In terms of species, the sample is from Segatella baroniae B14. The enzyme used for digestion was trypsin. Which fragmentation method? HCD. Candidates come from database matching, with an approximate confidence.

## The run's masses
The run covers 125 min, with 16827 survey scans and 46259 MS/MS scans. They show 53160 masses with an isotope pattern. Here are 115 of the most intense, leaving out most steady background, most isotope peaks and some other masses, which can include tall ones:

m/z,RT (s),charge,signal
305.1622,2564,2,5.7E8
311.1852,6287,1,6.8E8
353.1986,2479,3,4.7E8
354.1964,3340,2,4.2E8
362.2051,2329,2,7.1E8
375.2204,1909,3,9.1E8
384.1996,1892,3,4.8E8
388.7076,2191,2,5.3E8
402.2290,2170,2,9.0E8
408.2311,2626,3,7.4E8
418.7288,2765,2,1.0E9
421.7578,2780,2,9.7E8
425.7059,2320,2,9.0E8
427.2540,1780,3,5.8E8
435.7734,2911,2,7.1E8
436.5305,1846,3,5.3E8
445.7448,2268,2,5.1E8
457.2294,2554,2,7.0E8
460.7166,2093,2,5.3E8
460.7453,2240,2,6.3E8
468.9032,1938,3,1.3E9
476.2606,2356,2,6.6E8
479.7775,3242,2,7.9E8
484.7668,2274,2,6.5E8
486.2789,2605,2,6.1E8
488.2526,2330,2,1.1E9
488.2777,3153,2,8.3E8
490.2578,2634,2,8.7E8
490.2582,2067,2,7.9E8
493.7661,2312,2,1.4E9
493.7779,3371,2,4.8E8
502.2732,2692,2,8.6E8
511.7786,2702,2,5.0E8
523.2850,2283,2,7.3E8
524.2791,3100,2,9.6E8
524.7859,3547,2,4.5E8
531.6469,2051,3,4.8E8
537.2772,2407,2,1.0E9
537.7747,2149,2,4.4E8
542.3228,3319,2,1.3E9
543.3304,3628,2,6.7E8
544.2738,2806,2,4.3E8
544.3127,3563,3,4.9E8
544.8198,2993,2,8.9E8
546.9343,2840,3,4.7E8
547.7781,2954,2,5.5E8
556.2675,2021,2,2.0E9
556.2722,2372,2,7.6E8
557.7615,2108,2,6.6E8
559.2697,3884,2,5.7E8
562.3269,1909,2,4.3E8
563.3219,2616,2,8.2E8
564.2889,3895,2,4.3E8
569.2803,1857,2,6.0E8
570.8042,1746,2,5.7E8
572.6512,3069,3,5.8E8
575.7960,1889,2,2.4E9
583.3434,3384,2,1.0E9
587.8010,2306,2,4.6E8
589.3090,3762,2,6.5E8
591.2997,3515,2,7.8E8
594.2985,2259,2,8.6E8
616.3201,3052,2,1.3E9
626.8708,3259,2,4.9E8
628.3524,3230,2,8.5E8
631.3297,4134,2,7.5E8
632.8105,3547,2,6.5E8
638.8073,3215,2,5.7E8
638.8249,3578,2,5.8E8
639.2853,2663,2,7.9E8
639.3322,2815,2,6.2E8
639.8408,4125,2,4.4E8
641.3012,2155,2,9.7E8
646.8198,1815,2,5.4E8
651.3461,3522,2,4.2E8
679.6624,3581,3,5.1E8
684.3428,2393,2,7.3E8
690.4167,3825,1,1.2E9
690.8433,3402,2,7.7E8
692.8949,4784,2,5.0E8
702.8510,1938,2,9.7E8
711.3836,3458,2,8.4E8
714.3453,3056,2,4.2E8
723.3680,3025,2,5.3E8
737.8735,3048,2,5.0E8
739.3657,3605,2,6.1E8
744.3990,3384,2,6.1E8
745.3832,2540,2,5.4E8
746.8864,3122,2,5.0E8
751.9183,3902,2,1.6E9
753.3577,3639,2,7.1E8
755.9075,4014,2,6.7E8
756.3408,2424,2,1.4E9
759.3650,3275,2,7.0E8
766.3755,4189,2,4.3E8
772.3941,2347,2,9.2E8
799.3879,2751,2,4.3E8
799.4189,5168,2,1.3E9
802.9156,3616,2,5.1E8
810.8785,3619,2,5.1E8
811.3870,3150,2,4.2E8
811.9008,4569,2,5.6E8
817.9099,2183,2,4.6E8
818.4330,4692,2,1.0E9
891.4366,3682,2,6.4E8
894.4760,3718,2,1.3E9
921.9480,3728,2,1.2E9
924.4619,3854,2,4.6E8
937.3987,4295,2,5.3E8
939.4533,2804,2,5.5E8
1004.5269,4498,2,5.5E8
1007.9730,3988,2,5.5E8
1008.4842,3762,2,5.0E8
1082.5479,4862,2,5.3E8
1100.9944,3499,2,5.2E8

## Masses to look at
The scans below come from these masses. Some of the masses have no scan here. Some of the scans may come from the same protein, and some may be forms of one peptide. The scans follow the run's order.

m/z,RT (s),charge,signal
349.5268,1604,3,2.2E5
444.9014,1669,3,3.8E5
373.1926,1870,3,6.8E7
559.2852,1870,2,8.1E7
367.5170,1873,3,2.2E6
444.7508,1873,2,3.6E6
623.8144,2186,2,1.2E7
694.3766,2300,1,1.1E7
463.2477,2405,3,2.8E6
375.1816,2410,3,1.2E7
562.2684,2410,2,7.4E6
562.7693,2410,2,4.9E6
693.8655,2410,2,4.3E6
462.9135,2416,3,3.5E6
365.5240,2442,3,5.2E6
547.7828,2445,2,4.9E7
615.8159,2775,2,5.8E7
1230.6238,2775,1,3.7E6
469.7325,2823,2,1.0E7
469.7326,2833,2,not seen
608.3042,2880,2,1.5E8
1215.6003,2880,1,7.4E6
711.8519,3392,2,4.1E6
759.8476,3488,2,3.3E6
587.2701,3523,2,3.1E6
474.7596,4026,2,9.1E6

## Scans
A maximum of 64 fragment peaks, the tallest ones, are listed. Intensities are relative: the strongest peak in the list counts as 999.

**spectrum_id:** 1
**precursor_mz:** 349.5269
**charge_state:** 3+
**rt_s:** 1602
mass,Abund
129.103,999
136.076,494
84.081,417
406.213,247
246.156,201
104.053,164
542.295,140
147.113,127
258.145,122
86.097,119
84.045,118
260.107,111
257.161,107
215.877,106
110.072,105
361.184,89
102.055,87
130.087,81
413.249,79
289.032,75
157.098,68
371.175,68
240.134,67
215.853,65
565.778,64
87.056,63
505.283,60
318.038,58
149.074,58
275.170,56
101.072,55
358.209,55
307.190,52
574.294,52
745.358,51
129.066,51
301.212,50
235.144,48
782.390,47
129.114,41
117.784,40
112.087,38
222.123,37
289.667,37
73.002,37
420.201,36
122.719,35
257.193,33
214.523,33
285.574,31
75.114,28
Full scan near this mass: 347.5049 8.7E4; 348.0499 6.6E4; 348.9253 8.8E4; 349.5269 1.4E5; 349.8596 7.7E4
Sequence: GVKQEVMQK, 0.99
From: Dipeptidyl-peptidase (PBR_0035, D8DXK2, Segatella baroniae)
Assignments: 147.113 is y1, 275.170 is y2, 406.213 is y3, 505.283 is y4, 157.098 is b2, 413.249 is b4, 542.295 is b5, 130.087 is y1-NH3, 257.161 is y2-H2O, 258.145 is y2-NH3, 745.358 is y6-NH3, 129.103 is a2, 260.107 is internal MQ, 84.045 is E-H2O immonium, 84.081 is K-NH3 immonium, 101.072 is Q immonium, 102.055 is E immonium, 104.053 is M immonium

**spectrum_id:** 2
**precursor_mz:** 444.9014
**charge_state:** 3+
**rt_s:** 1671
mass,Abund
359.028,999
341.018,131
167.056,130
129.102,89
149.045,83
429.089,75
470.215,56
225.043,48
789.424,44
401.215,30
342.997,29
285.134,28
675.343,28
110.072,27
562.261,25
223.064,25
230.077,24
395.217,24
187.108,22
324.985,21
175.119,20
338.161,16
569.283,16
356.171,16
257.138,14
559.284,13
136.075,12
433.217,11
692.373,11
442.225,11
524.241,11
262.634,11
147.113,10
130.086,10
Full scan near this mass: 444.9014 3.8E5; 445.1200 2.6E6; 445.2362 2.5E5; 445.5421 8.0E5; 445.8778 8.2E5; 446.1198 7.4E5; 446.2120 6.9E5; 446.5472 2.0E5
Sequence: SKDNVPYKPER, 0.85
From: Dipeptidyl-peptidase (PBR_0035, D8DXK2, Segatella baroniae)
Assignments: 175.119 is y1, 401.215 is y3, 692.373 is y5, 789.424 is y6, 395.217 is y6++, 559.284 is y9++, 675.343 is y5-NH3, 136.075 is Y immonium

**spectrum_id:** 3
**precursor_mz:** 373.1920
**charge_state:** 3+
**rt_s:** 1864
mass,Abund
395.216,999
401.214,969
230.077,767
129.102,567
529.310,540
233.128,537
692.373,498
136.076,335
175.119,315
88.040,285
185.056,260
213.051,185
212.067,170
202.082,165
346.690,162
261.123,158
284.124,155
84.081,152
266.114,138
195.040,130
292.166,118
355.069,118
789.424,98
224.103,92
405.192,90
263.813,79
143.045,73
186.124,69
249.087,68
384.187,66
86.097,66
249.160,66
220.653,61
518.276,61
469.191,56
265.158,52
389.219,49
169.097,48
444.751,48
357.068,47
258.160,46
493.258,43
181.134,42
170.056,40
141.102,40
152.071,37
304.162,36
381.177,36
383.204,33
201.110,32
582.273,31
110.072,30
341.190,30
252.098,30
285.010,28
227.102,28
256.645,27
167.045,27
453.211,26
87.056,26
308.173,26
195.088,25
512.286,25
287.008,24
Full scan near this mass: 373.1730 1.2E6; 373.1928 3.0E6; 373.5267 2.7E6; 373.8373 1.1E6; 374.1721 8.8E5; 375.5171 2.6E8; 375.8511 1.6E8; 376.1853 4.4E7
Relative to scan 2, this peptide measures about 215.13 Da lighter. Shared peaks include scan 2's y1, y3, y5, y6 and y6++.
Sequence: DNVPYKPER, 0.99
From: Dipeptidyl-peptidase (PBR_0035, D8DXK2, Segatella baroniae)
Assignments: 175.119 is y1, 304.162 is y2, 401.214 is y3, 201.110 is y3++, 529.310 is y4, 265.158 is y4++, 692.373 is y5, 346.690 is y5++, 789.424 is y6, 395.216 is y6++, 263.813 is y6+++, 444.751 is y7++, 230.077 is b2, 383.204 is y3-H2O, 384.187 is y3-NH3, 512.286 is y4-NH3, 256.645 is y4-NH3++, 493.258 is y8-NH3++, 212.067 is b2-H2O, 213.051 is b2-NH3, 88.040 is a1, 202.082 is a2, 227.102 is internal PE, 233.128 is internal PY-CO, 261.123 is internal PY, 292.166 is internal YK, 389.219 is internal PYK, 84.081 is K-NH3 immonium, 87.056 is N immonium, 136.076 is Y immonium

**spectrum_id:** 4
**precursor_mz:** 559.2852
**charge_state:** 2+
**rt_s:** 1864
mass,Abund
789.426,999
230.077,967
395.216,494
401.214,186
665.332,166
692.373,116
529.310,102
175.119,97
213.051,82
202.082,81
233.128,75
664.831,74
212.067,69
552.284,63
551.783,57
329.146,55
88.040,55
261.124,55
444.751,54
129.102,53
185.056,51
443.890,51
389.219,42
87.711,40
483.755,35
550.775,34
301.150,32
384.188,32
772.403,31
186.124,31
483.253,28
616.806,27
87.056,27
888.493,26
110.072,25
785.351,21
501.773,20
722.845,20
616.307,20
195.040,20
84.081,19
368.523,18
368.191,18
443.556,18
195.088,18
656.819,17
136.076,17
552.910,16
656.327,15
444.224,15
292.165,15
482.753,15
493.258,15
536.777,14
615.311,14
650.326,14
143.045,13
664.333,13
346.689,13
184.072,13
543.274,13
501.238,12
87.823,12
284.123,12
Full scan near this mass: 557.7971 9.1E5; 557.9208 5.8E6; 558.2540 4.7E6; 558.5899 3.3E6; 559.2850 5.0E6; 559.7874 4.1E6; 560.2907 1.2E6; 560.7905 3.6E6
The same neutral mass as scan 3, at another charge and at about the same time. Recurring here: that scan's y1, y3, y4, y5, y5++, y6, y6++ and y7++.
Sequence: DNVPYKPER, 0.99
From: Dipeptidyl-peptidase (PBR_0035, D8DXK2, Segatella baroniae)
Assignments: 175.119 is y1, 401.214 is y3, 529.310 is y4, 692.373 is y5, 346.689 is y5++, 789.426 is y6, 395.216 is y6++, 888.493 is y7, 444.751 is y7++, 501.773 is y8++, 230.077 is b2, 329.146 is b3, 384.188 is y3-NH3, 772.403 is y6-NH3, 493.258 is y8-NH3++, 212.067 is b2-H2O, 213.051 is b2-NH3, 88.040 is a1, 202.082 is a2, 301.150 is a3, 550.775 is precursor-NH3++, 233.128 is internal PY-CO, 261.124 is internal PY, 292.165 is internal YK, 389.219 is internal PYK, 615.311 is internal PYKPE, 84.081 is K-NH3 immonium, 87.056 is N immonium, 136.076 is Y immonium

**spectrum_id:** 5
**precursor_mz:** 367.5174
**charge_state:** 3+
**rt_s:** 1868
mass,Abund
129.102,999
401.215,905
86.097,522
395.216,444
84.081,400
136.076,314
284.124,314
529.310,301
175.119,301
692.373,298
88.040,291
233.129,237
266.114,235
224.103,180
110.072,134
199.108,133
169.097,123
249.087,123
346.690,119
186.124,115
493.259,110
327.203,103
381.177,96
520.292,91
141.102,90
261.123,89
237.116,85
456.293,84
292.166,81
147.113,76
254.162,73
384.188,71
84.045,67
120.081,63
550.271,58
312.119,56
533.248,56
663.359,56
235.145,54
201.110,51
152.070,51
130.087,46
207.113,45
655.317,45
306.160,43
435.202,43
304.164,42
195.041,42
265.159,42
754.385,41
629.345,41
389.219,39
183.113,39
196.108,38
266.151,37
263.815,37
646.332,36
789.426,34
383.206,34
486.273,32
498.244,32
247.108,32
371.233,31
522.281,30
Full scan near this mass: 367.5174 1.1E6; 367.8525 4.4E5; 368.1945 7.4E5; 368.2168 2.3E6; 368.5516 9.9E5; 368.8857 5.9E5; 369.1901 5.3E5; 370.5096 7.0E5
Relative to scan 3, the neutral mass is about 17.02 Da lighter. The peaks in common include that scan's y3++, y4, y4++, y5, y5++, y6, y6++ and y6+++.
Sequence: DN[Ammonia-loss]VPYKPER, 0.75
From: Dipeptidyl-peptidase (PBR_0035, D8DXK2, Segatella baroniae), if the peptide is right
Assignments: 175.119 is y1, 304.164 is y2, 401.215 is y3, 201.110 is y3++, 529.310 is y4, 265.159 is y4++, 692.373 is y5, 346.690 is y5++, 789.426 is y6, 395.216 is y6++, 263.815 is y6+++, 493.259 is y8++, 312.119 is b3, 383.206 is y3-H2O, 384.188 is y3-NH3, 195.041 is b2-H2O, 88.040 is a1, 284.124 is a3, 233.129 is internal PY-CO, 261.123 is internal PY, 292.166 is internal YK, 389.219 is internal PYK, 486.273 is internal PYKP, 84.045 is E-H2O immonium, 84.081 is K-NH3 immonium, 136.076 is Y immonium

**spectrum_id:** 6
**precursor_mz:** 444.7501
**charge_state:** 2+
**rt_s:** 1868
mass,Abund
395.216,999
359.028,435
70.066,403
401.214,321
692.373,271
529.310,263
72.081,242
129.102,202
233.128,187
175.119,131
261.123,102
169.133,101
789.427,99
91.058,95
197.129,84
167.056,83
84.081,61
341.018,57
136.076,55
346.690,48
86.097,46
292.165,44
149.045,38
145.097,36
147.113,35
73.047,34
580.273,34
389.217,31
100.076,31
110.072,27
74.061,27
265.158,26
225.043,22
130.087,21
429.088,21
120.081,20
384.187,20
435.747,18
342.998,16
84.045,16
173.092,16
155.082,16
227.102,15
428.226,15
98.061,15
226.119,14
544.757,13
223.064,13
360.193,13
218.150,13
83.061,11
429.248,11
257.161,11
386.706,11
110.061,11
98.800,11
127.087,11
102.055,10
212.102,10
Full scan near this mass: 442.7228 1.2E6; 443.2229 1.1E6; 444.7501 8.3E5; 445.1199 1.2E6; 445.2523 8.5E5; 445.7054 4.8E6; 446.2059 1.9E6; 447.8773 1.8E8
Against scan 3, this peptide measures about 229.07 Da lighter. The peaks in common include that scan's y1, y3, y4, y4++, y5, y5++, y6 and y6++.
Sequence: VPYKPER, 0.95
From: Dipeptidyl-peptidase (PBR_0035, D8DXK2, Segatella baroniae)
Assignments: 175.119 is y1, 401.214 is y3, 529.310 is y4, 265.158 is y4++, 692.373 is y5, 346.690 is y5++, 789.427 is y6, 395.216 is y6++, 197.129 is b2, 360.193 is b3, 384.187 is y3-NH3, 386.706 is y6-NH3++, 169.133 is a2, 435.747 is precursor-H2O++, 227.102 is internal PE, 233.128 is internal PY-CO, 261.123 is internal PY, 292.165 is internal YK, 389.217 is internal PYK, 70.066 is P immonium, 72.081 is V immonium, 84.045 is E-H2O immonium, 84.081 is K-NH3 immonium, 102.055 is E immonium, 136.076 is Y immonium

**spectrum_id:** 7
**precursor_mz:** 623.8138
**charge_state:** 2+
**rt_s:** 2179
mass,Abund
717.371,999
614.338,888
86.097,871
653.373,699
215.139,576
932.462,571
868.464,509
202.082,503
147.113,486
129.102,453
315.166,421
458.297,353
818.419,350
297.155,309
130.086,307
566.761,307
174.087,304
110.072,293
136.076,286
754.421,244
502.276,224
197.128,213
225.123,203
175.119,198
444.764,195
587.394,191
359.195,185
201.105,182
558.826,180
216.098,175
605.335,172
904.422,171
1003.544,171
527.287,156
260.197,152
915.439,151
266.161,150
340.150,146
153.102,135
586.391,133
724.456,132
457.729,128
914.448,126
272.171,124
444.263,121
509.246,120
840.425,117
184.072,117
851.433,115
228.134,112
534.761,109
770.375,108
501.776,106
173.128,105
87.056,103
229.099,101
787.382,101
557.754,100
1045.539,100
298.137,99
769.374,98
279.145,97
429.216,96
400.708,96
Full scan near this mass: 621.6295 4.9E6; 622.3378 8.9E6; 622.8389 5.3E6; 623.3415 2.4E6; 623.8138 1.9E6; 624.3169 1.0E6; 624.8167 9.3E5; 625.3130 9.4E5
Sequence: NSLNTPM[Oxidation]AQVR, 0.99
From: Dipeptidyl-peptidase (PBR_0035, D8DXK2, Segatella baroniae)
Assignments: 175.119 is y1, 717.371 is y6, 818.419 is y7, 932.462 is y8, 1045.539 is y9, 202.082 is b2, 315.166 is b3, 653.373 is y6-CH4SO, 754.421 is y7-CH4SO, 400.708 is y7-H2O++, 868.464 is y8-CH4SO, 914.448 is y8-H2O, 915.439 is y8-NH3, 457.729 is y8-H2O++, 184.072 is b2-H2O, 297.155 is b3-H2O, 298.137 is b3-NH3, 87.056 is a1, 174.087 is a2, 86.097 is L/I immonium

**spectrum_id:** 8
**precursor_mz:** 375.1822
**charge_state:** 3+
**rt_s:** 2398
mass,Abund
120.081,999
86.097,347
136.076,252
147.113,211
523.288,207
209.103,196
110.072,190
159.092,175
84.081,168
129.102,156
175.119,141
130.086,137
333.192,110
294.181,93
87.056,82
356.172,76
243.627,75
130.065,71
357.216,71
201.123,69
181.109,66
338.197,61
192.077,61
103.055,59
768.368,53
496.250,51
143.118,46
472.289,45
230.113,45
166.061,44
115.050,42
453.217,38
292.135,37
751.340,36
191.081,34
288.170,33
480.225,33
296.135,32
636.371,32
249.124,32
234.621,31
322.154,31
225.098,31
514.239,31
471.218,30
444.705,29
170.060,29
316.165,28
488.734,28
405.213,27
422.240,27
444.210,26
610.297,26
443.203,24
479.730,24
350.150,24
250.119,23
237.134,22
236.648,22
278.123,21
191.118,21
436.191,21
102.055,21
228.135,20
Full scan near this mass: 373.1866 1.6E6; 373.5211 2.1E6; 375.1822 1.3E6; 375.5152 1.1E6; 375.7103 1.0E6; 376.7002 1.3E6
Sequence: FAHSANYWK, 0.99
From: Dipeptidyl-peptidase (PBR_0035, D8DXK2, Segatella baroniae)
Assignments: 147.113 is y1, 333.192 is y2, 610.297 is y4, 768.368 is y6, 453.217 is y7++, 488.734 is y8++, 356.172 is b3, 443.203 is b4, 514.239 is b5, 129.102 is y1-H2O, 130.086 is y1-NH3, 316.165 is y2-NH3, 751.340 is y6-NH3, 444.210 is y7-H2O++, 444.705 is y7-NH3++, 479.730 is y8-H2O++, 480.225 is y8-NH3++, 191.118 is a2, 181.109 is internal AH-CO, 209.103 is internal AH, 225.098 is internal HS, 278.123 is internal AHS-H2O, 296.135 is internal AHS, 322.154 is internal YW-CO, 350.150 is internal YW, 84.081 is K-NH3 immonium, 87.056 is N immonium, 110.072 is H immonium, 120.081 is F immonium, 136.076 is Y immonium, 159.092 is W immonium

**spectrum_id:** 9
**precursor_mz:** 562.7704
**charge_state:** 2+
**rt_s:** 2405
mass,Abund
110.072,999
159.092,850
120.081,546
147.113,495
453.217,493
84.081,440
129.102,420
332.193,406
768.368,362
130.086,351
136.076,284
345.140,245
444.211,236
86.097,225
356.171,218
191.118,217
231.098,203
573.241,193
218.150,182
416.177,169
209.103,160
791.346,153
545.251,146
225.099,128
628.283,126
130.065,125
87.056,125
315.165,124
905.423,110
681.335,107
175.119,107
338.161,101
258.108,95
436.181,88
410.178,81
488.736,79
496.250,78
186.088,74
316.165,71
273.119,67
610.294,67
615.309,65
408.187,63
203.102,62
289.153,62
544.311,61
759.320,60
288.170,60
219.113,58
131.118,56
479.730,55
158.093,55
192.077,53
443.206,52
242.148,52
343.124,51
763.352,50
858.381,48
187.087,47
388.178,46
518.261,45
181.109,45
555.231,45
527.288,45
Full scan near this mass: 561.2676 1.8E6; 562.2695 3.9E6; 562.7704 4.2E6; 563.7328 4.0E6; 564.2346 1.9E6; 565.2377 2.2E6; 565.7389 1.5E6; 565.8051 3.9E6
Sequence: FAHSANYWK via the M+1 peak, 0.99
From: Dipeptidyl-peptidase (PBR_0035, D8DXK2, Segatella baroniae)
Assignments: 147.113 is y1, 496.250 is y3, 610.294 is y4, 681.335 is y5, 768.368 is y6, 905.423 is y7, 453.217 is y7++, 488.736 is y8++, 219.113 is b2, 356.171 is b3, 443.206 is b4, 628.283 is b6, 791.346 is b7, 129.102 is y1-H2O, 130.086 is y1-NH3, 316.165 is y2-NH3, 444.211 is y7-H2O++, 479.730 is y8-H2O++, 338.161 is b3-H2O, 191.118 is a2, 763.352 is a7, 158.093 is internal AN-CO, 181.109 is internal AH-CO, 186.088 is internal AN, 209.103 is internal AH, 225.099 is internal HS, 273.119 is internal SAN, 410.178 is internal HSAN, 436.181 is internal SANY, 84.081 is K-NH3 immonium, 87.056 is N immonium, 110.072 is H immonium, 120.081 is F immonium, 136.076 is Y immonium, 159.092 is W immonium

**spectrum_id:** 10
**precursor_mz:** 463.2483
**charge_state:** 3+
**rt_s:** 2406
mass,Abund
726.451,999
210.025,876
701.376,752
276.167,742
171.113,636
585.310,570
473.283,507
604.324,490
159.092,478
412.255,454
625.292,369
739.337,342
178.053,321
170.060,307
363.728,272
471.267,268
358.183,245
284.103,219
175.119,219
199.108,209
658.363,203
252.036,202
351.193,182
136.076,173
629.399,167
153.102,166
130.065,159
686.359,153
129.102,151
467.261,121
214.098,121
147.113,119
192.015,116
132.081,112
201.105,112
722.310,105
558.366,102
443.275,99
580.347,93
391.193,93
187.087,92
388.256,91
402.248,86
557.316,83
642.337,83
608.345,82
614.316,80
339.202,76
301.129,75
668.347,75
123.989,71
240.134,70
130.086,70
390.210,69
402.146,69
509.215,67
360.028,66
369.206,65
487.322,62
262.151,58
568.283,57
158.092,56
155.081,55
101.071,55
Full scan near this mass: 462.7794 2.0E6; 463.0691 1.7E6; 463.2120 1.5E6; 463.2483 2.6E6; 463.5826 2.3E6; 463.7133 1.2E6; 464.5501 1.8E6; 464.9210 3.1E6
Sequence: RNSLNTPMAQVR via the M+1 peak, 0.99
From: Dipeptidyl-peptidase (PBR_0035, D8DXK2, Segatella baroniae)
Assignments: 175.119 is y1, 402.248 is y3, 473.283 is y4, 604.324 is y5, 701.376 is y6, 351.193 is y6++, 358.183 is b3, 471.267 is b4, 585.310 is b5, 686.359 is b6, 158.092 is y1-NH3, 568.283 is b5-NH3, 668.347 is b6-H2O, 443.275 is a4, 557.316 is a5, 658.363 is a6, 101.071 is Q immonium

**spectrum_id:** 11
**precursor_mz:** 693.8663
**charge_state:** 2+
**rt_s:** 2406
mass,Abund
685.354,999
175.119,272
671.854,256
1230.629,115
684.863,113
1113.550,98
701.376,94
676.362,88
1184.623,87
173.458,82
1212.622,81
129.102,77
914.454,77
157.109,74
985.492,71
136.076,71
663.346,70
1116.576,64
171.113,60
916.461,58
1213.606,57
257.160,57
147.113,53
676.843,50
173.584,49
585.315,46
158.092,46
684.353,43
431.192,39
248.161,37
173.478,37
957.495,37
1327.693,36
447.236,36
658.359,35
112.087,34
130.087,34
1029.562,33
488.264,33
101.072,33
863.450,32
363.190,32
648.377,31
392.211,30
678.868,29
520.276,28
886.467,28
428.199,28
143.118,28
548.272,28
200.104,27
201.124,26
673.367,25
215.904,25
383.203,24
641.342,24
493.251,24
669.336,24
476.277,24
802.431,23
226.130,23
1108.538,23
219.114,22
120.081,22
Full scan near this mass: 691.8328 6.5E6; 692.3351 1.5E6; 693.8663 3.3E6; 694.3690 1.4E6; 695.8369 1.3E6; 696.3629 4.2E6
Sequence: RNSLNTPMAQVR, 0.99
From: Dipeptidyl-peptidase (PBR_0035, D8DXK2, Segatella baroniae)
Assignments: 175.119 is y1, 701.376 is y6, 802.431 is y7, 916.461 is y8, 1029.562 is y9, 1116.576 is y10, 1230.629 is y11, 585.315 is b5, 392.211 is b7++, 914.454 is b8, 985.492 is b9, 493.251 is b9++, 1113.550 is b10, 1212.622 is b11, 157.109 is y1-H2O, 158.092 is y1-NH3, 257.160 is y2-NH3, 684.353 is y6-NH3, 1213.606 is y11-NH3, 669.336 is b6-NH3, 383.203 is b7-H2O++, 548.272 is b10-H2O++, 957.495 is a9, 1184.623 is a11, 684.863 is precursor-H2O++, 685.354 is precursor-NH3++, 200.104 is internal AQ, 201.124 is internal SL, 428.199 is internal PMAQ, 101.072 is Q immonium, 112.087 is R-NH3 immonium

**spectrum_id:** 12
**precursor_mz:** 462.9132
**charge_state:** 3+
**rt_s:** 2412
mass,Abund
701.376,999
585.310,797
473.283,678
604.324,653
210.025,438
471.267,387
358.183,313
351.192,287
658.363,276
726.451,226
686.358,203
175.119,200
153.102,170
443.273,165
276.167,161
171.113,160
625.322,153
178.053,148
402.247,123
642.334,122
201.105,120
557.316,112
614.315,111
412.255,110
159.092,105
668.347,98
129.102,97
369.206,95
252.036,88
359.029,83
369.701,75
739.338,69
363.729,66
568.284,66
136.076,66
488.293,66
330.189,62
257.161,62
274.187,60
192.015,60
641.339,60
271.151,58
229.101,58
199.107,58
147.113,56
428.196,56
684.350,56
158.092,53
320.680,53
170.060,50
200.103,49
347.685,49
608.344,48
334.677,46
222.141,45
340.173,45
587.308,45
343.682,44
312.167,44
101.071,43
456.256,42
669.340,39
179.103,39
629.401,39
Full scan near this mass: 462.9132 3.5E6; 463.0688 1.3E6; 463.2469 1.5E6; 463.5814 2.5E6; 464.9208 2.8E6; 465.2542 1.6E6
The same neutral mass as scan 11, at another charge and at about the same time. The peaks in common include that scan's b5, y1 and y6.
Sequence: RNSLNTPMAQVR, 0.99
From: Dipeptidyl-peptidase (PBR_0035, D8DXK2, Segatella baroniae)
Assignments: 175.119 is y1, 274.187 is y2, 402.247 is y3, 473.283 is y4, 604.324 is y5, 701.376 is y6, 351.192 is y6++, 271.151 is b2, 358.183 is b3, 471.267 is b4, 585.310 is b5, 686.358 is b6, 343.682 is b6++, 158.092 is y1-NH3, 257.161 is y2-NH3, 456.256 is y4-NH3, 684.350 is y6-NH3, 340.173 is b3-H2O, 568.284 is b5-NH3, 668.347 is b6-H2O, 334.677 is b6-H2O++, 330.189 is a3, 443.273 is a4, 557.316 is a5, 658.363 is a6, 171.113 is internal TP-CO, 199.107 is internal TP, 200.103 is internal AQ, 201.105 is internal PM-CO, 229.101 is internal PM, 428.196 is internal PMAQ, 101.071 is Q immonium

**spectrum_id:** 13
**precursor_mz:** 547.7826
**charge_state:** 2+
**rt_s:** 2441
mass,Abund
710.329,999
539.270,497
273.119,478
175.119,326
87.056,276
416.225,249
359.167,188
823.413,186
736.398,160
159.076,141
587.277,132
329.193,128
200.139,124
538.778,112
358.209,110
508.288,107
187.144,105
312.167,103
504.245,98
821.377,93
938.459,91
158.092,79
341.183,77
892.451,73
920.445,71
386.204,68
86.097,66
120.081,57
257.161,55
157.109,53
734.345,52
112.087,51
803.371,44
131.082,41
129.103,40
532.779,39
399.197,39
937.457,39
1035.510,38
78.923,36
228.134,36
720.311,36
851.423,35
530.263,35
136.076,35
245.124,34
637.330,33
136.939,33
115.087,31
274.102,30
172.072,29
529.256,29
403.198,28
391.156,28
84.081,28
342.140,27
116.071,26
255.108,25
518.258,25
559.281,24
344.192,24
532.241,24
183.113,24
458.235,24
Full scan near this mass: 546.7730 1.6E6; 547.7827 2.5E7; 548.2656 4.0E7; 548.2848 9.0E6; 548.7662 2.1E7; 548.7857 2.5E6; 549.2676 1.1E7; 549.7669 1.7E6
Sequence: RSDVEFSVR, 0.99
From: Dipeptidyl-peptidase (PBR_0035, D8DXK2, Segatella baroniae)
Assignments: 175.119 is y1, 508.288 is y4, 637.330 is y5, 736.398 is y6, 851.423 is y7, 938.459 is y8, 359.167 is b3, 458.235 is b4, 587.277 is b5, 734.345 is b6, 821.377 is b7, 920.445 is b8, 157.109 is y1-H2O, 158.092 is y1-NH3, 257.161 is y2-NH3, 344.192 is y3-NH3, 342.140 is b3-NH3, 803.371 is b7-H2O, 559.281 is a5, 892.451 is a8, 538.778 is precursor-H2O++, 539.270 is precursor-NH3++, 112.087 is R-NH3 immonium, 120.081 is F immonium
Looks chimeric with: TGNIYMSPGR (2+), giving 159.076 is b2, 273.119 is b3, 329.193 is y3, 386.204 is b4, 416.225 is y4, 710.329 is y6, 823.413 is y7, 937.457 is y8

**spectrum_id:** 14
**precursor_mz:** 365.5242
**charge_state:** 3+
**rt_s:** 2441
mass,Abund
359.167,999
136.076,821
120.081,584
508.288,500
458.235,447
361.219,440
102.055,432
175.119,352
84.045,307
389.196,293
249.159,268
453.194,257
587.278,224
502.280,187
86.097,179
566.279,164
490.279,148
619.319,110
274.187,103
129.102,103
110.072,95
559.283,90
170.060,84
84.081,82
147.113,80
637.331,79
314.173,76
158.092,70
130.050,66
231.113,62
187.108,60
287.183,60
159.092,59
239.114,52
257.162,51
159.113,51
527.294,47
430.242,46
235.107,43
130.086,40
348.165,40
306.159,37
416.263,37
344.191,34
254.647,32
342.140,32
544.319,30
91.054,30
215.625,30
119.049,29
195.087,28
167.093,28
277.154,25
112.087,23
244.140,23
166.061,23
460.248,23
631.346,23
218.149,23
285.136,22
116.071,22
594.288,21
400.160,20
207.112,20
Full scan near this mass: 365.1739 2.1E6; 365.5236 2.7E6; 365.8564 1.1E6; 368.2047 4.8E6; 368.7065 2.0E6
The same neutral mass as scan 13, in a different charge state and at about the same time. The peaks in common include that scan's b3, b4, b5, y1, y4 and y5.
Sequence: RSDVEFSVR, 0.99
From: Dipeptidyl-peptidase (PBR_0035, D8DXK2, Segatella baroniae)
Assignments: 175.119 is y1, 274.187 is y2, 361.219 is y3, 508.288 is y4, 254.647 is y4++, 637.331 is y5, 244.140 is b2, 359.167 is b3, 458.235 is b4, 587.278 is b5, 158.092 is y1-NH3, 257.162 is y2-NH3, 344.191 is y3-NH3, 490.279 is y4-H2O, 619.319 is y5-H2O, 342.140 is b3-NH3, 285.136 is b5-H2O++, 430.242 is a4, 559.283 is a5, 159.113 is internal SV-CO, 187.108 is internal SV, 207.112 is internal FS-CO, 235.107 is internal FS, 84.045 is E-H2O immonium, 102.055 is E immonium, 112.087 is R-NH3 immonium, 120.081 is F immonium

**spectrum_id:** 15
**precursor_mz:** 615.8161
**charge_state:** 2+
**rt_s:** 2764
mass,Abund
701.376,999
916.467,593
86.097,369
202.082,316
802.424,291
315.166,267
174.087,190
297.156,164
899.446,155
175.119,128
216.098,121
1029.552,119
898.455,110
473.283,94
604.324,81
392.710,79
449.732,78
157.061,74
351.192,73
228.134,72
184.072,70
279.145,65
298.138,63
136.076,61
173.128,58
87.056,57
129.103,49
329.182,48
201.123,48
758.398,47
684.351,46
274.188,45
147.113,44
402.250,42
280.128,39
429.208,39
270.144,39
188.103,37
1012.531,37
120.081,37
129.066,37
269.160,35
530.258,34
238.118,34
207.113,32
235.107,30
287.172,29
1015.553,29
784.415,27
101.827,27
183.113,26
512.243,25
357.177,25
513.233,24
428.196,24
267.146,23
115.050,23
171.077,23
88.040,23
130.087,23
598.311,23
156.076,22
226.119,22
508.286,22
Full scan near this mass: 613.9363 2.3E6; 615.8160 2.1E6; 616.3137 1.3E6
Relative to scan 7, the neutral mass is about 16.00 Da lighter. The peaks in common include scan 7's b2, b3 and y1. Moved by the same mass: that scan's y6 to 701.376, y7 to 802.424, y8 to 916.467, y9 to 1029.552.
Sequence: NSLNTPMAQVR, 0.99
From: Dipeptidyl-peptidase (PBR_0035, D8DXK2, Segatella baroniae)
Assignments: 175.119 is y1, 274.188 is y2, 402.250 is y3, 473.283 is y4, 604.324 is y5, 701.376 is y6, 351.192 is y6++, 802.424 is y7, 916.467 is y8, 1029.552 is y9, 202.082 is b2, 315.166 is b3, 429.208 is b4, 530.258 is b5, 684.351 is y6-NH3, 784.415 is y7-H2O, 392.710 is y7-H2O++, 898.455 is y8-H2O, 899.446 is y8-NH3, 449.732 is y8-H2O++, 1012.531 is y9-NH3, 184.072 is b2-H2O, 297.156 is b3-H2O, 298.138 is b3-NH3, 512.243 is b5-H2O, 513.233 is b5-NH3, 87.056 is a1, 174.087 is a2, 287.172 is a3, 173.128 is internal SL-CO, 183.113 is internal SL-H2O, 188.103 is internal NT-CO, 201.123 is internal SL, 216.098 is internal NT, 228.134 is internal LN, 329.182 is internal LNT, 428.196 is internal PMAQ, 86.097 is L/I immonium

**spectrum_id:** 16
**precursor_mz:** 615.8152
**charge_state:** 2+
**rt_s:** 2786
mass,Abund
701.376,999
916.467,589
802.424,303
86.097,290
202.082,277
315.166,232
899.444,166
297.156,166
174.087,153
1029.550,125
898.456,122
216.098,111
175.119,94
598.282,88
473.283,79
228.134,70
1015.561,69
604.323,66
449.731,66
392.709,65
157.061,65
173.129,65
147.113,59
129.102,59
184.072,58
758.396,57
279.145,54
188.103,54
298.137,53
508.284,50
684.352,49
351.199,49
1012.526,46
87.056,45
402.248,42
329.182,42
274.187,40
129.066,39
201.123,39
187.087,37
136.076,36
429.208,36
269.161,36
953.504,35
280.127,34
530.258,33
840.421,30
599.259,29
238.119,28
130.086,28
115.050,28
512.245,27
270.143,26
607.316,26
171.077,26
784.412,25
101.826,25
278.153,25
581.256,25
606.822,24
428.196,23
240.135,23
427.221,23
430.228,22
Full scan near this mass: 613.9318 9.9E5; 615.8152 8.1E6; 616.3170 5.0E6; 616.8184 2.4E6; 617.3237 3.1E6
The same precursor as scan 15 and at about the same time. Shared peaks include scan 15's y2, y3, y4, y5, y6, y7, y8 and y9.
Sequence: NSLNTPMAQVR, 0.99
From: Dipeptidyl-peptidase (PBR_0035, D8DXK2, Segatella baroniae)
Assignments: 175.119 is y1, 274.187 is y2, 402.248 is y3, 473.283 is y4, 604.323 is y5, 701.376 is y6, 802.424 is y7, 916.467 is y8, 1029.550 is y9, 202.082 is b2, 315.166 is b3, 429.208 is b4, 530.258 is b5, 684.352 is y6-NH3, 784.412 is y7-H2O, 392.709 is y7-H2O++, 898.456 is y8-H2O, 899.444 is y8-NH3, 449.731 is y8-H2O++, 1012.526 is y9-NH3, 184.072 is b2-H2O, 297.156 is b3-H2O, 298.137 is b3-NH3, 512.245 is b5-H2O, 87.056 is a1, 174.087 is a2, 173.129 is internal SL-CO, 188.103 is internal NT-CO, 201.123 is internal SL, 216.098 is internal NT, 228.134 is internal LN, 329.182 is internal LNT, 428.196 is internal PMAQ, 86.097 is L/I immonium

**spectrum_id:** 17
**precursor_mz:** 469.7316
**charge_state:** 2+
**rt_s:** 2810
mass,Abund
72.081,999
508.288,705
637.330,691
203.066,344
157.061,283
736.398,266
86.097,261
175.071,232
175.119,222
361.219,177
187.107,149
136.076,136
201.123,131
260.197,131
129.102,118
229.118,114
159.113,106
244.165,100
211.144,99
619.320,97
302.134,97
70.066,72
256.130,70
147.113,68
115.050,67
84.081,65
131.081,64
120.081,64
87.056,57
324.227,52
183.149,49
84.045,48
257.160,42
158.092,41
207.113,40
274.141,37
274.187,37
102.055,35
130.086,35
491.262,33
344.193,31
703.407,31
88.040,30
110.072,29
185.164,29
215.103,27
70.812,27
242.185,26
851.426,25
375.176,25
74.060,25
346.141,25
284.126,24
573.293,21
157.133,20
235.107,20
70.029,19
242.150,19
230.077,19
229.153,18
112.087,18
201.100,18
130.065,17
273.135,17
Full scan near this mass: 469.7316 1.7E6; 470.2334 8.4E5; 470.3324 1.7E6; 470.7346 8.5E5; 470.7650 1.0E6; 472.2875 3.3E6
Compared with scan 13, the neutral mass is about 156.10 Da lighter. The peaks in common include that scan's y1, y4, y5, y6 and y7. Shifted by that mass: scan 13's b3 to 203.066 (b2 here), b4 to 302.134 (b3 here).
Sequence: SDVEFSVR, 0.99
From: Dipeptidyl-peptidase (PBR_0035, D8DXK2, Segatella baroniae)
Assignments: 175.119 is y1, 274.187 is y2, 361.219 is y3, 508.288 is y4, 637.330 is y5, 736.398 is y6, 851.426 is y7, 203.066 is b2, 302.134 is b3, 158.092 is y1-NH3, 257.160 is y2-NH3, 344.193 is y3-NH3, 491.262 is y4-NH3, 619.320 is y5-H2O, 284.126 is b3-H2O, 175.071 is a2, 274.141 is a3, 159.113 is internal SV-CO, 187.107 is internal SV, 201.123 is internal VE-CO, 207.113 is internal FS-CO, 215.103 is internal DV, 229.118 is internal VE, 235.107 is internal FS, 72.081 is V immonium, 84.045 is E-H2O immonium, 88.040 is D immonium, 102.055 is E immonium, 112.087 is R-NH3 immonium, 120.081 is F immonium

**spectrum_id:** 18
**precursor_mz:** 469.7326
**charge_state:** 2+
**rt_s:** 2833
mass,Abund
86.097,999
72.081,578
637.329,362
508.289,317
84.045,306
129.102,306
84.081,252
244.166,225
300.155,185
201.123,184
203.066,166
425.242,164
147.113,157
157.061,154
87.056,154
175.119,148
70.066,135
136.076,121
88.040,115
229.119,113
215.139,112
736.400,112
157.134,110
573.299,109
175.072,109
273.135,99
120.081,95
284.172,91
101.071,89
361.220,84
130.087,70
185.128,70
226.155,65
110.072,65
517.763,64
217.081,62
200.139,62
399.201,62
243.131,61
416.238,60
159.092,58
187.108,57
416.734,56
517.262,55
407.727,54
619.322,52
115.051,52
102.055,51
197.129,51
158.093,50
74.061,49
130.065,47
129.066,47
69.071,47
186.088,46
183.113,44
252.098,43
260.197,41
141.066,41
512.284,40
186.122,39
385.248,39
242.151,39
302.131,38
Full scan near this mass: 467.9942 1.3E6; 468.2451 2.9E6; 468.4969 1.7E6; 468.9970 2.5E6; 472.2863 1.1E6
Same precursor as scan 17 and at about the same time. Shared peaks include scan 17's b2, b3, y1, y3, y4, y5 and y6.
Sequence: SDVEFSVR, 0.99
From: Dipeptidyl-peptidase (PBR_0035, D8DXK2, Segatella baroniae)
Assignments: 175.119 is y1, 361.220 is y3, 508.289 is y4, 637.329 is y5, 736.400 is y6, 203.066 is b2, 302.131 is b3, 158.093 is y1-NH3, 619.322 is y5-H2O, 175.072 is a2, 72.081 is V immonium, 84.045 is E-H2O immonium, 88.040 is D immonium, 102.055 is E immonium, 120.081 is F immonium

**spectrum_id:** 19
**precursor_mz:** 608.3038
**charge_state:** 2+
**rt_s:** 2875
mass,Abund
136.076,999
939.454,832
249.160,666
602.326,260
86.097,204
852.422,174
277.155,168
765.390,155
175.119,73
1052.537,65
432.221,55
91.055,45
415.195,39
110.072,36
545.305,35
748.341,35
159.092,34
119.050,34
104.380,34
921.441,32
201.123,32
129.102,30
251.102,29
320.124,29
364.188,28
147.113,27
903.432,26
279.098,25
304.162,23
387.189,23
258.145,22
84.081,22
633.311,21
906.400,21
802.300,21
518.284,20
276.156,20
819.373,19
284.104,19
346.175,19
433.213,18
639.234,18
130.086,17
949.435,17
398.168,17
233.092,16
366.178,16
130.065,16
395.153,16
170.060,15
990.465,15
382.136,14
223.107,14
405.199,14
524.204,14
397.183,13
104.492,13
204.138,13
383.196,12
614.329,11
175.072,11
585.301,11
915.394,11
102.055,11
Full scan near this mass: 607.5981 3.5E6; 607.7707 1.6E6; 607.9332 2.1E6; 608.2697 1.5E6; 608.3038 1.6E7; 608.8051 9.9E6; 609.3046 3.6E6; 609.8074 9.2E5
Sequence: YLSSYGIQER, 0.99
From: Dipeptidyl-peptidase (PBR_0035, D8DXK2, Segatella baroniae)
Assignments: 175.119 is y1, 304.162 is y2, 432.221 is y3, 545.305 is y4, 602.326 is y5, 765.390 is y6, 383.196 is y6++, 852.422 is y7, 939.454 is y8, 1052.537 is y9, 277.155 is b2, 364.188 is b3, 415.195 is y3-NH3, 585.301 is y5-NH3, 921.441 is y8-H2O, 346.175 is b3-H2O, 433.213 is b4-H2O, 249.160 is a2, 175.072 is internal SS, 201.123 is internal LS, 223.107 is internal SY-CO, 233.092 is internal SY-H2O, 251.102 is internal SY, 86.097 is L/I immonium, 102.055 is E immonium, 136.076 is Y immonium
Looks chimeric with: YDAAHEDLSADDLEEK (3+), giving 147.113 is y1, 276.156 is y2, 279.098 is b2, 405.199 is y3, 518.284 is y4, 633.311 is y5, 748.341 is y6, 802.300 is b7, 819.373 is y7, 906.400 is y8

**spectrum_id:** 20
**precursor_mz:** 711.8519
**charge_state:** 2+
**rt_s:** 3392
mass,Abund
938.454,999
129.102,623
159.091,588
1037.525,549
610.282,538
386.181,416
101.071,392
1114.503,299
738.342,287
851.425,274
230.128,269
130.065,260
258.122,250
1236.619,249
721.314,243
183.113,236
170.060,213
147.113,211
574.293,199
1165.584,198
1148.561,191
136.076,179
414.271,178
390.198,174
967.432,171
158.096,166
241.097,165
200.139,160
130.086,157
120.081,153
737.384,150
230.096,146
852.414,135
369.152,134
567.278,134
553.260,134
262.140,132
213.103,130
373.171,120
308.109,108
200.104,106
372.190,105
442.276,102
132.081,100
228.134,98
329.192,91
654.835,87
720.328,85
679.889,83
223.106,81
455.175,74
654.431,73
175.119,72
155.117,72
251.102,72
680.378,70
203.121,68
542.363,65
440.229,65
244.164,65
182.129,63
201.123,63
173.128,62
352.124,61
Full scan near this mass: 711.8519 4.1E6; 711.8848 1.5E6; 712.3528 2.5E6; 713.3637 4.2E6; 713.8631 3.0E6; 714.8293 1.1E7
Sequence: WAQVSLQGYQDK, 0.99
From: Dipeptidyl-peptidase (PBR_0035, D8DXK2, Segatella baroniae)
Assignments: 147.113 is y1, 262.140 is y2, 390.198 is y3, 553.260 is y4, 610.282 is y5, 738.342 is y6, 851.425 is y7, 938.454 is y8, 1037.525 is y9, 1165.584 is y10, 1236.619 is y11, 258.122 is b2, 386.181 is b3, 129.102 is y1-H2O, 130.086 is y1-NH3, 372.190 is y3-H2O, 373.171 is y3-NH3, 720.328 is y6-H2O, 721.314 is y6-NH3, 1148.561 is y10-NH3, 574.293 is y10-H2O++, 369.152 is b3-NH3, 230.128 is a2, 173.128 is internal SL-CO, 183.113 is internal SL-H2O, 200.104 is internal AQ, 200.139 is internal QV-CO, 201.123 is internal SL, 228.134 is internal QV, 101.071 is Q immonium, 136.076 is Y immonium, 159.091 is W immonium

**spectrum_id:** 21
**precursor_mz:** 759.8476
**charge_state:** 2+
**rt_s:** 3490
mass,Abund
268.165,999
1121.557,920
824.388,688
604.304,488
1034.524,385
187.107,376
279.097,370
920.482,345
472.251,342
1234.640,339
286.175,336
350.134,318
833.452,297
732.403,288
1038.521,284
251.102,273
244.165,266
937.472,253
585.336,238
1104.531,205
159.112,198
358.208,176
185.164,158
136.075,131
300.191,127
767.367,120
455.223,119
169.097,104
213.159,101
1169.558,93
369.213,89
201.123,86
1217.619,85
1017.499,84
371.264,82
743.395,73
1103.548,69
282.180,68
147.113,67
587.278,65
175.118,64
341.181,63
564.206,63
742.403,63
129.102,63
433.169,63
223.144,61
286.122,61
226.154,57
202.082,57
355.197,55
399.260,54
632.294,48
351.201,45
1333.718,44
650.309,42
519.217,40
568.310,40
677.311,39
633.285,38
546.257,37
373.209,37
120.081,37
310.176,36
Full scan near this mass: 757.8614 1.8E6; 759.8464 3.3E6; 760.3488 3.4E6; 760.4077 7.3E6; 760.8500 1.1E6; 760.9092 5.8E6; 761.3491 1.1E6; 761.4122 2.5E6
Sequence: DYAMTIGYPGSTSR, 0.99
From: Dipeptidyl-peptidase (PBR_0035, D8DXK2, Segatella baroniae)
Assignments: 175.118 is y1, 604.304 is y6, 767.367 is y7, 824.388 is y8, 937.472 is y9, 1038.521 is y10, 1169.558 is y11, 279.097 is b2, 350.134 is b3, 587.278 is y6-NH3, 564.206 is b5-H2O, 251.102 is a2, 136.075 is Y immonium
Looks chimeric with: VSVLSNSTFINNPK (2+), giving 147.113 is y1, 187.107 is b2, 244.165 is y2, 286.175 is b3, 358.208 is y3, 399.260 is b4, 472.251 is y4, 585.336 is y5, 732.403 is y6, 833.452 is y7, 920.482 is y8, 1034.524 is y9, 1121.557 is y10, 1234.640 is y11

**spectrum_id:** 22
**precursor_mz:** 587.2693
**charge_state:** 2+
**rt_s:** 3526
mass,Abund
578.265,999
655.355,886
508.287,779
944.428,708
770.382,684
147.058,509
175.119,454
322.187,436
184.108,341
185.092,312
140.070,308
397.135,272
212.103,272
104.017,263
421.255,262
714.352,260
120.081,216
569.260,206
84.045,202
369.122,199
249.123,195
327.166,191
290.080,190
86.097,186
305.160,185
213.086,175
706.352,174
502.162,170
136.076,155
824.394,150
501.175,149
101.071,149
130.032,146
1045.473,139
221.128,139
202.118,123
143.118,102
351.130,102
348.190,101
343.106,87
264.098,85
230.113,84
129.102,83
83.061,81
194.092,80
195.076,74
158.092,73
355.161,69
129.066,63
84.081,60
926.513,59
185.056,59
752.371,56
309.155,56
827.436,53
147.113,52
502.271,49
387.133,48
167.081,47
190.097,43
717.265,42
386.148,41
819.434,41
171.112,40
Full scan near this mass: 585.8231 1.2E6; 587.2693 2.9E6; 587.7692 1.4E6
Sequence: QTC[Propionamide]DFSVFR, 0.90
From: Dipeptidyl-peptidase (PBR_0035, D8DXK2, Segatella baroniae)
Assignments: 175.119 is y1, 322.187 is y2, 421.255 is y3, 508.287 is y4, 655.355 is y5, 770.382 is y6, 944.428 is y7, 1045.473 is y8, 230.113 is b2, 158.092 is y1-NH3, 305.160 is y2-NH3, 752.371 is y6-H2O, 212.103 is b2-H2O, 213.086 is b2-NH3, 386.148 is b3-H2O, 387.133 is b3-NH3, 501.175 is b4-H2O, 502.162 is b4-NH3, 101.071 is a1, 202.118 is a2, 578.265 is precursor-H2O++, 290.080 is internal C[Propionamide]D, 84.045 is Q-NH3 immonium, 120.081 is F immonium

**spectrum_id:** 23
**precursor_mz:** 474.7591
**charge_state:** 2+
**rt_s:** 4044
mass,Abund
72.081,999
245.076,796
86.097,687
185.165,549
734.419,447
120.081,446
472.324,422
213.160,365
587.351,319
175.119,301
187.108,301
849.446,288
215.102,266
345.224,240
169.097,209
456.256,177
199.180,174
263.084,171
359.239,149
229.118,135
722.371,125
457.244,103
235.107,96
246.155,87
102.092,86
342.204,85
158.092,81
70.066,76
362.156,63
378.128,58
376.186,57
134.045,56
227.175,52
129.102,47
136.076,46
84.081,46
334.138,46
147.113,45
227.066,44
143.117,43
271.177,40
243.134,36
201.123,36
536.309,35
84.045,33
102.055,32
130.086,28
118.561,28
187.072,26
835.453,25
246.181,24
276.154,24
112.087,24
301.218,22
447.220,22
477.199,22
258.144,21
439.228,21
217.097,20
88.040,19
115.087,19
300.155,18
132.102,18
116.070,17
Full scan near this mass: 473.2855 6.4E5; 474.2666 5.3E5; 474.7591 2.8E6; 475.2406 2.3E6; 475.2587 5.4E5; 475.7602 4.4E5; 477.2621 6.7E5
Sequence: VDFDLLAR, 0.99
From: Dipeptidyl-peptidase (PBR_0035, D8DXK2, Segatella baroniae)
Assignments: 175.119 is y1, 246.155 is y2, 359.239 is y3, 472.324 is y4, 587.351 is y5, 734.419 is y6, 849.446 is y7, 215.102 is b2, 477.199 is b4, 158.092 is y1-NH3, 187.108 is a2, 199.180 is internal LL-CO, 201.123 is internal DL-CO, 227.175 is internal LL, 229.118 is internal DL, 342.204 is internal DLL, 376.186 is internal FDL, 378.128 is internal DFD, 72.081 is V immonium, 86.097 is L/I immonium, 88.040 is D immonium, 112.087 is R-NH3 immonium, 120.081 is F immonium

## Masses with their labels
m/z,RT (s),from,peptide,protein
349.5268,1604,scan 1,GVKQEVMQK,Dipeptidyl-peptidase (D8DXK2)
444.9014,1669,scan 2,SKDNVPYKPER,Dipeptidyl-peptidase (D8DXK2)
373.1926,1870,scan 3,DNVPYKPER,Dipeptidyl-peptidase (D8DXK2)
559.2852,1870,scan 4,DNVPYKPER,Dipeptidyl-peptidase (D8DXK2)
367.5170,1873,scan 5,DN[Ammonia-loss]VPYKPER (uncertain),"Dipeptidyl-peptidase (D8DXK2), if the peptide is right"
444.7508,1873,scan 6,VPYKPER,Dipeptidyl-peptidase (D8DXK2)
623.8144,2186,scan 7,NSLNTPM[Oxidation]AQVR,Dipeptidyl-peptidase (D8DXK2)
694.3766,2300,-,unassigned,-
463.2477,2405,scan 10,RNSLNTPMAQVR via the M+1 peak,Dipeptidyl-peptidase (D8DXK2)
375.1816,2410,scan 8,FAHSANYWK,Dipeptidyl-peptidase (D8DXK2)
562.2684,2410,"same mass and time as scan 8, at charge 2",FAHSANYWK,Dipeptidyl-peptidase (D8DXK2)
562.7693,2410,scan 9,FAHSANYWK via the M+1 peak,Dipeptidyl-peptidase (D8DXK2)
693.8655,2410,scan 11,RNSLNTPMAQVR,Dipeptidyl-peptidase (D8DXK2)
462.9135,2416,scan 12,RNSLNTPMAQVR,Dipeptidyl-peptidase (D8DXK2)
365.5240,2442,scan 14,RSDVEFSVR,Dipeptidyl-peptidase (D8DXK2)
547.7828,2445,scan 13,RSDVEFSVR,Dipeptidyl-peptidase (D8DXK2)
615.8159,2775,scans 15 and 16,NSLNTPMAQVR,Dipeptidyl-peptidase (D8DXK2)
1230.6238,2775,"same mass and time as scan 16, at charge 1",NSLNTPMAQVR,Dipeptidyl-peptidase (D8DXK2)
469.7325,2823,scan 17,SDVEFSVR,Dipeptidyl-peptidase (D8DXK2)
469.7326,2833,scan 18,SDVEFSVR,Dipeptidyl-peptidase (D8DXK2)
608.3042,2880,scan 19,YLSSYGIQER,Dipeptidyl-peptidase (D8DXK2)
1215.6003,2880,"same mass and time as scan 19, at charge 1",YLSSYGIQER,Dipeptidyl-peptidase (D8DXK2)
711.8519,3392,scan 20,WAQVSLQGYQDK,Dipeptidyl-peptidase (D8DXK2)
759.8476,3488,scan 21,DYAMTIGYPGSTSR,Dipeptidyl-peptidase (D8DXK2)
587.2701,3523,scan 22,QTC[Propionamide]DFSVFR,Dipeptidyl-peptidase (D8DXK2)
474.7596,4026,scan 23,VDFDLLAR,Dipeptidyl-peptidase (D8DXK2)

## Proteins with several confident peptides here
- Scans 1, 2, 3, 4, 6, 7, 8, 9, 10, 11, 12, 13, 14, 15, 16, 17, 18, 19, 20, 21, 22 and 23: 14 peptides of Dipeptidyl-peptidase (PBR_0035, D8DXK2, Segatella baroniae). These scans cover residues 222-230, 244-311, 327-335, 374-381 and 403-411 of its 711 residues. Scan 5 may belong here too.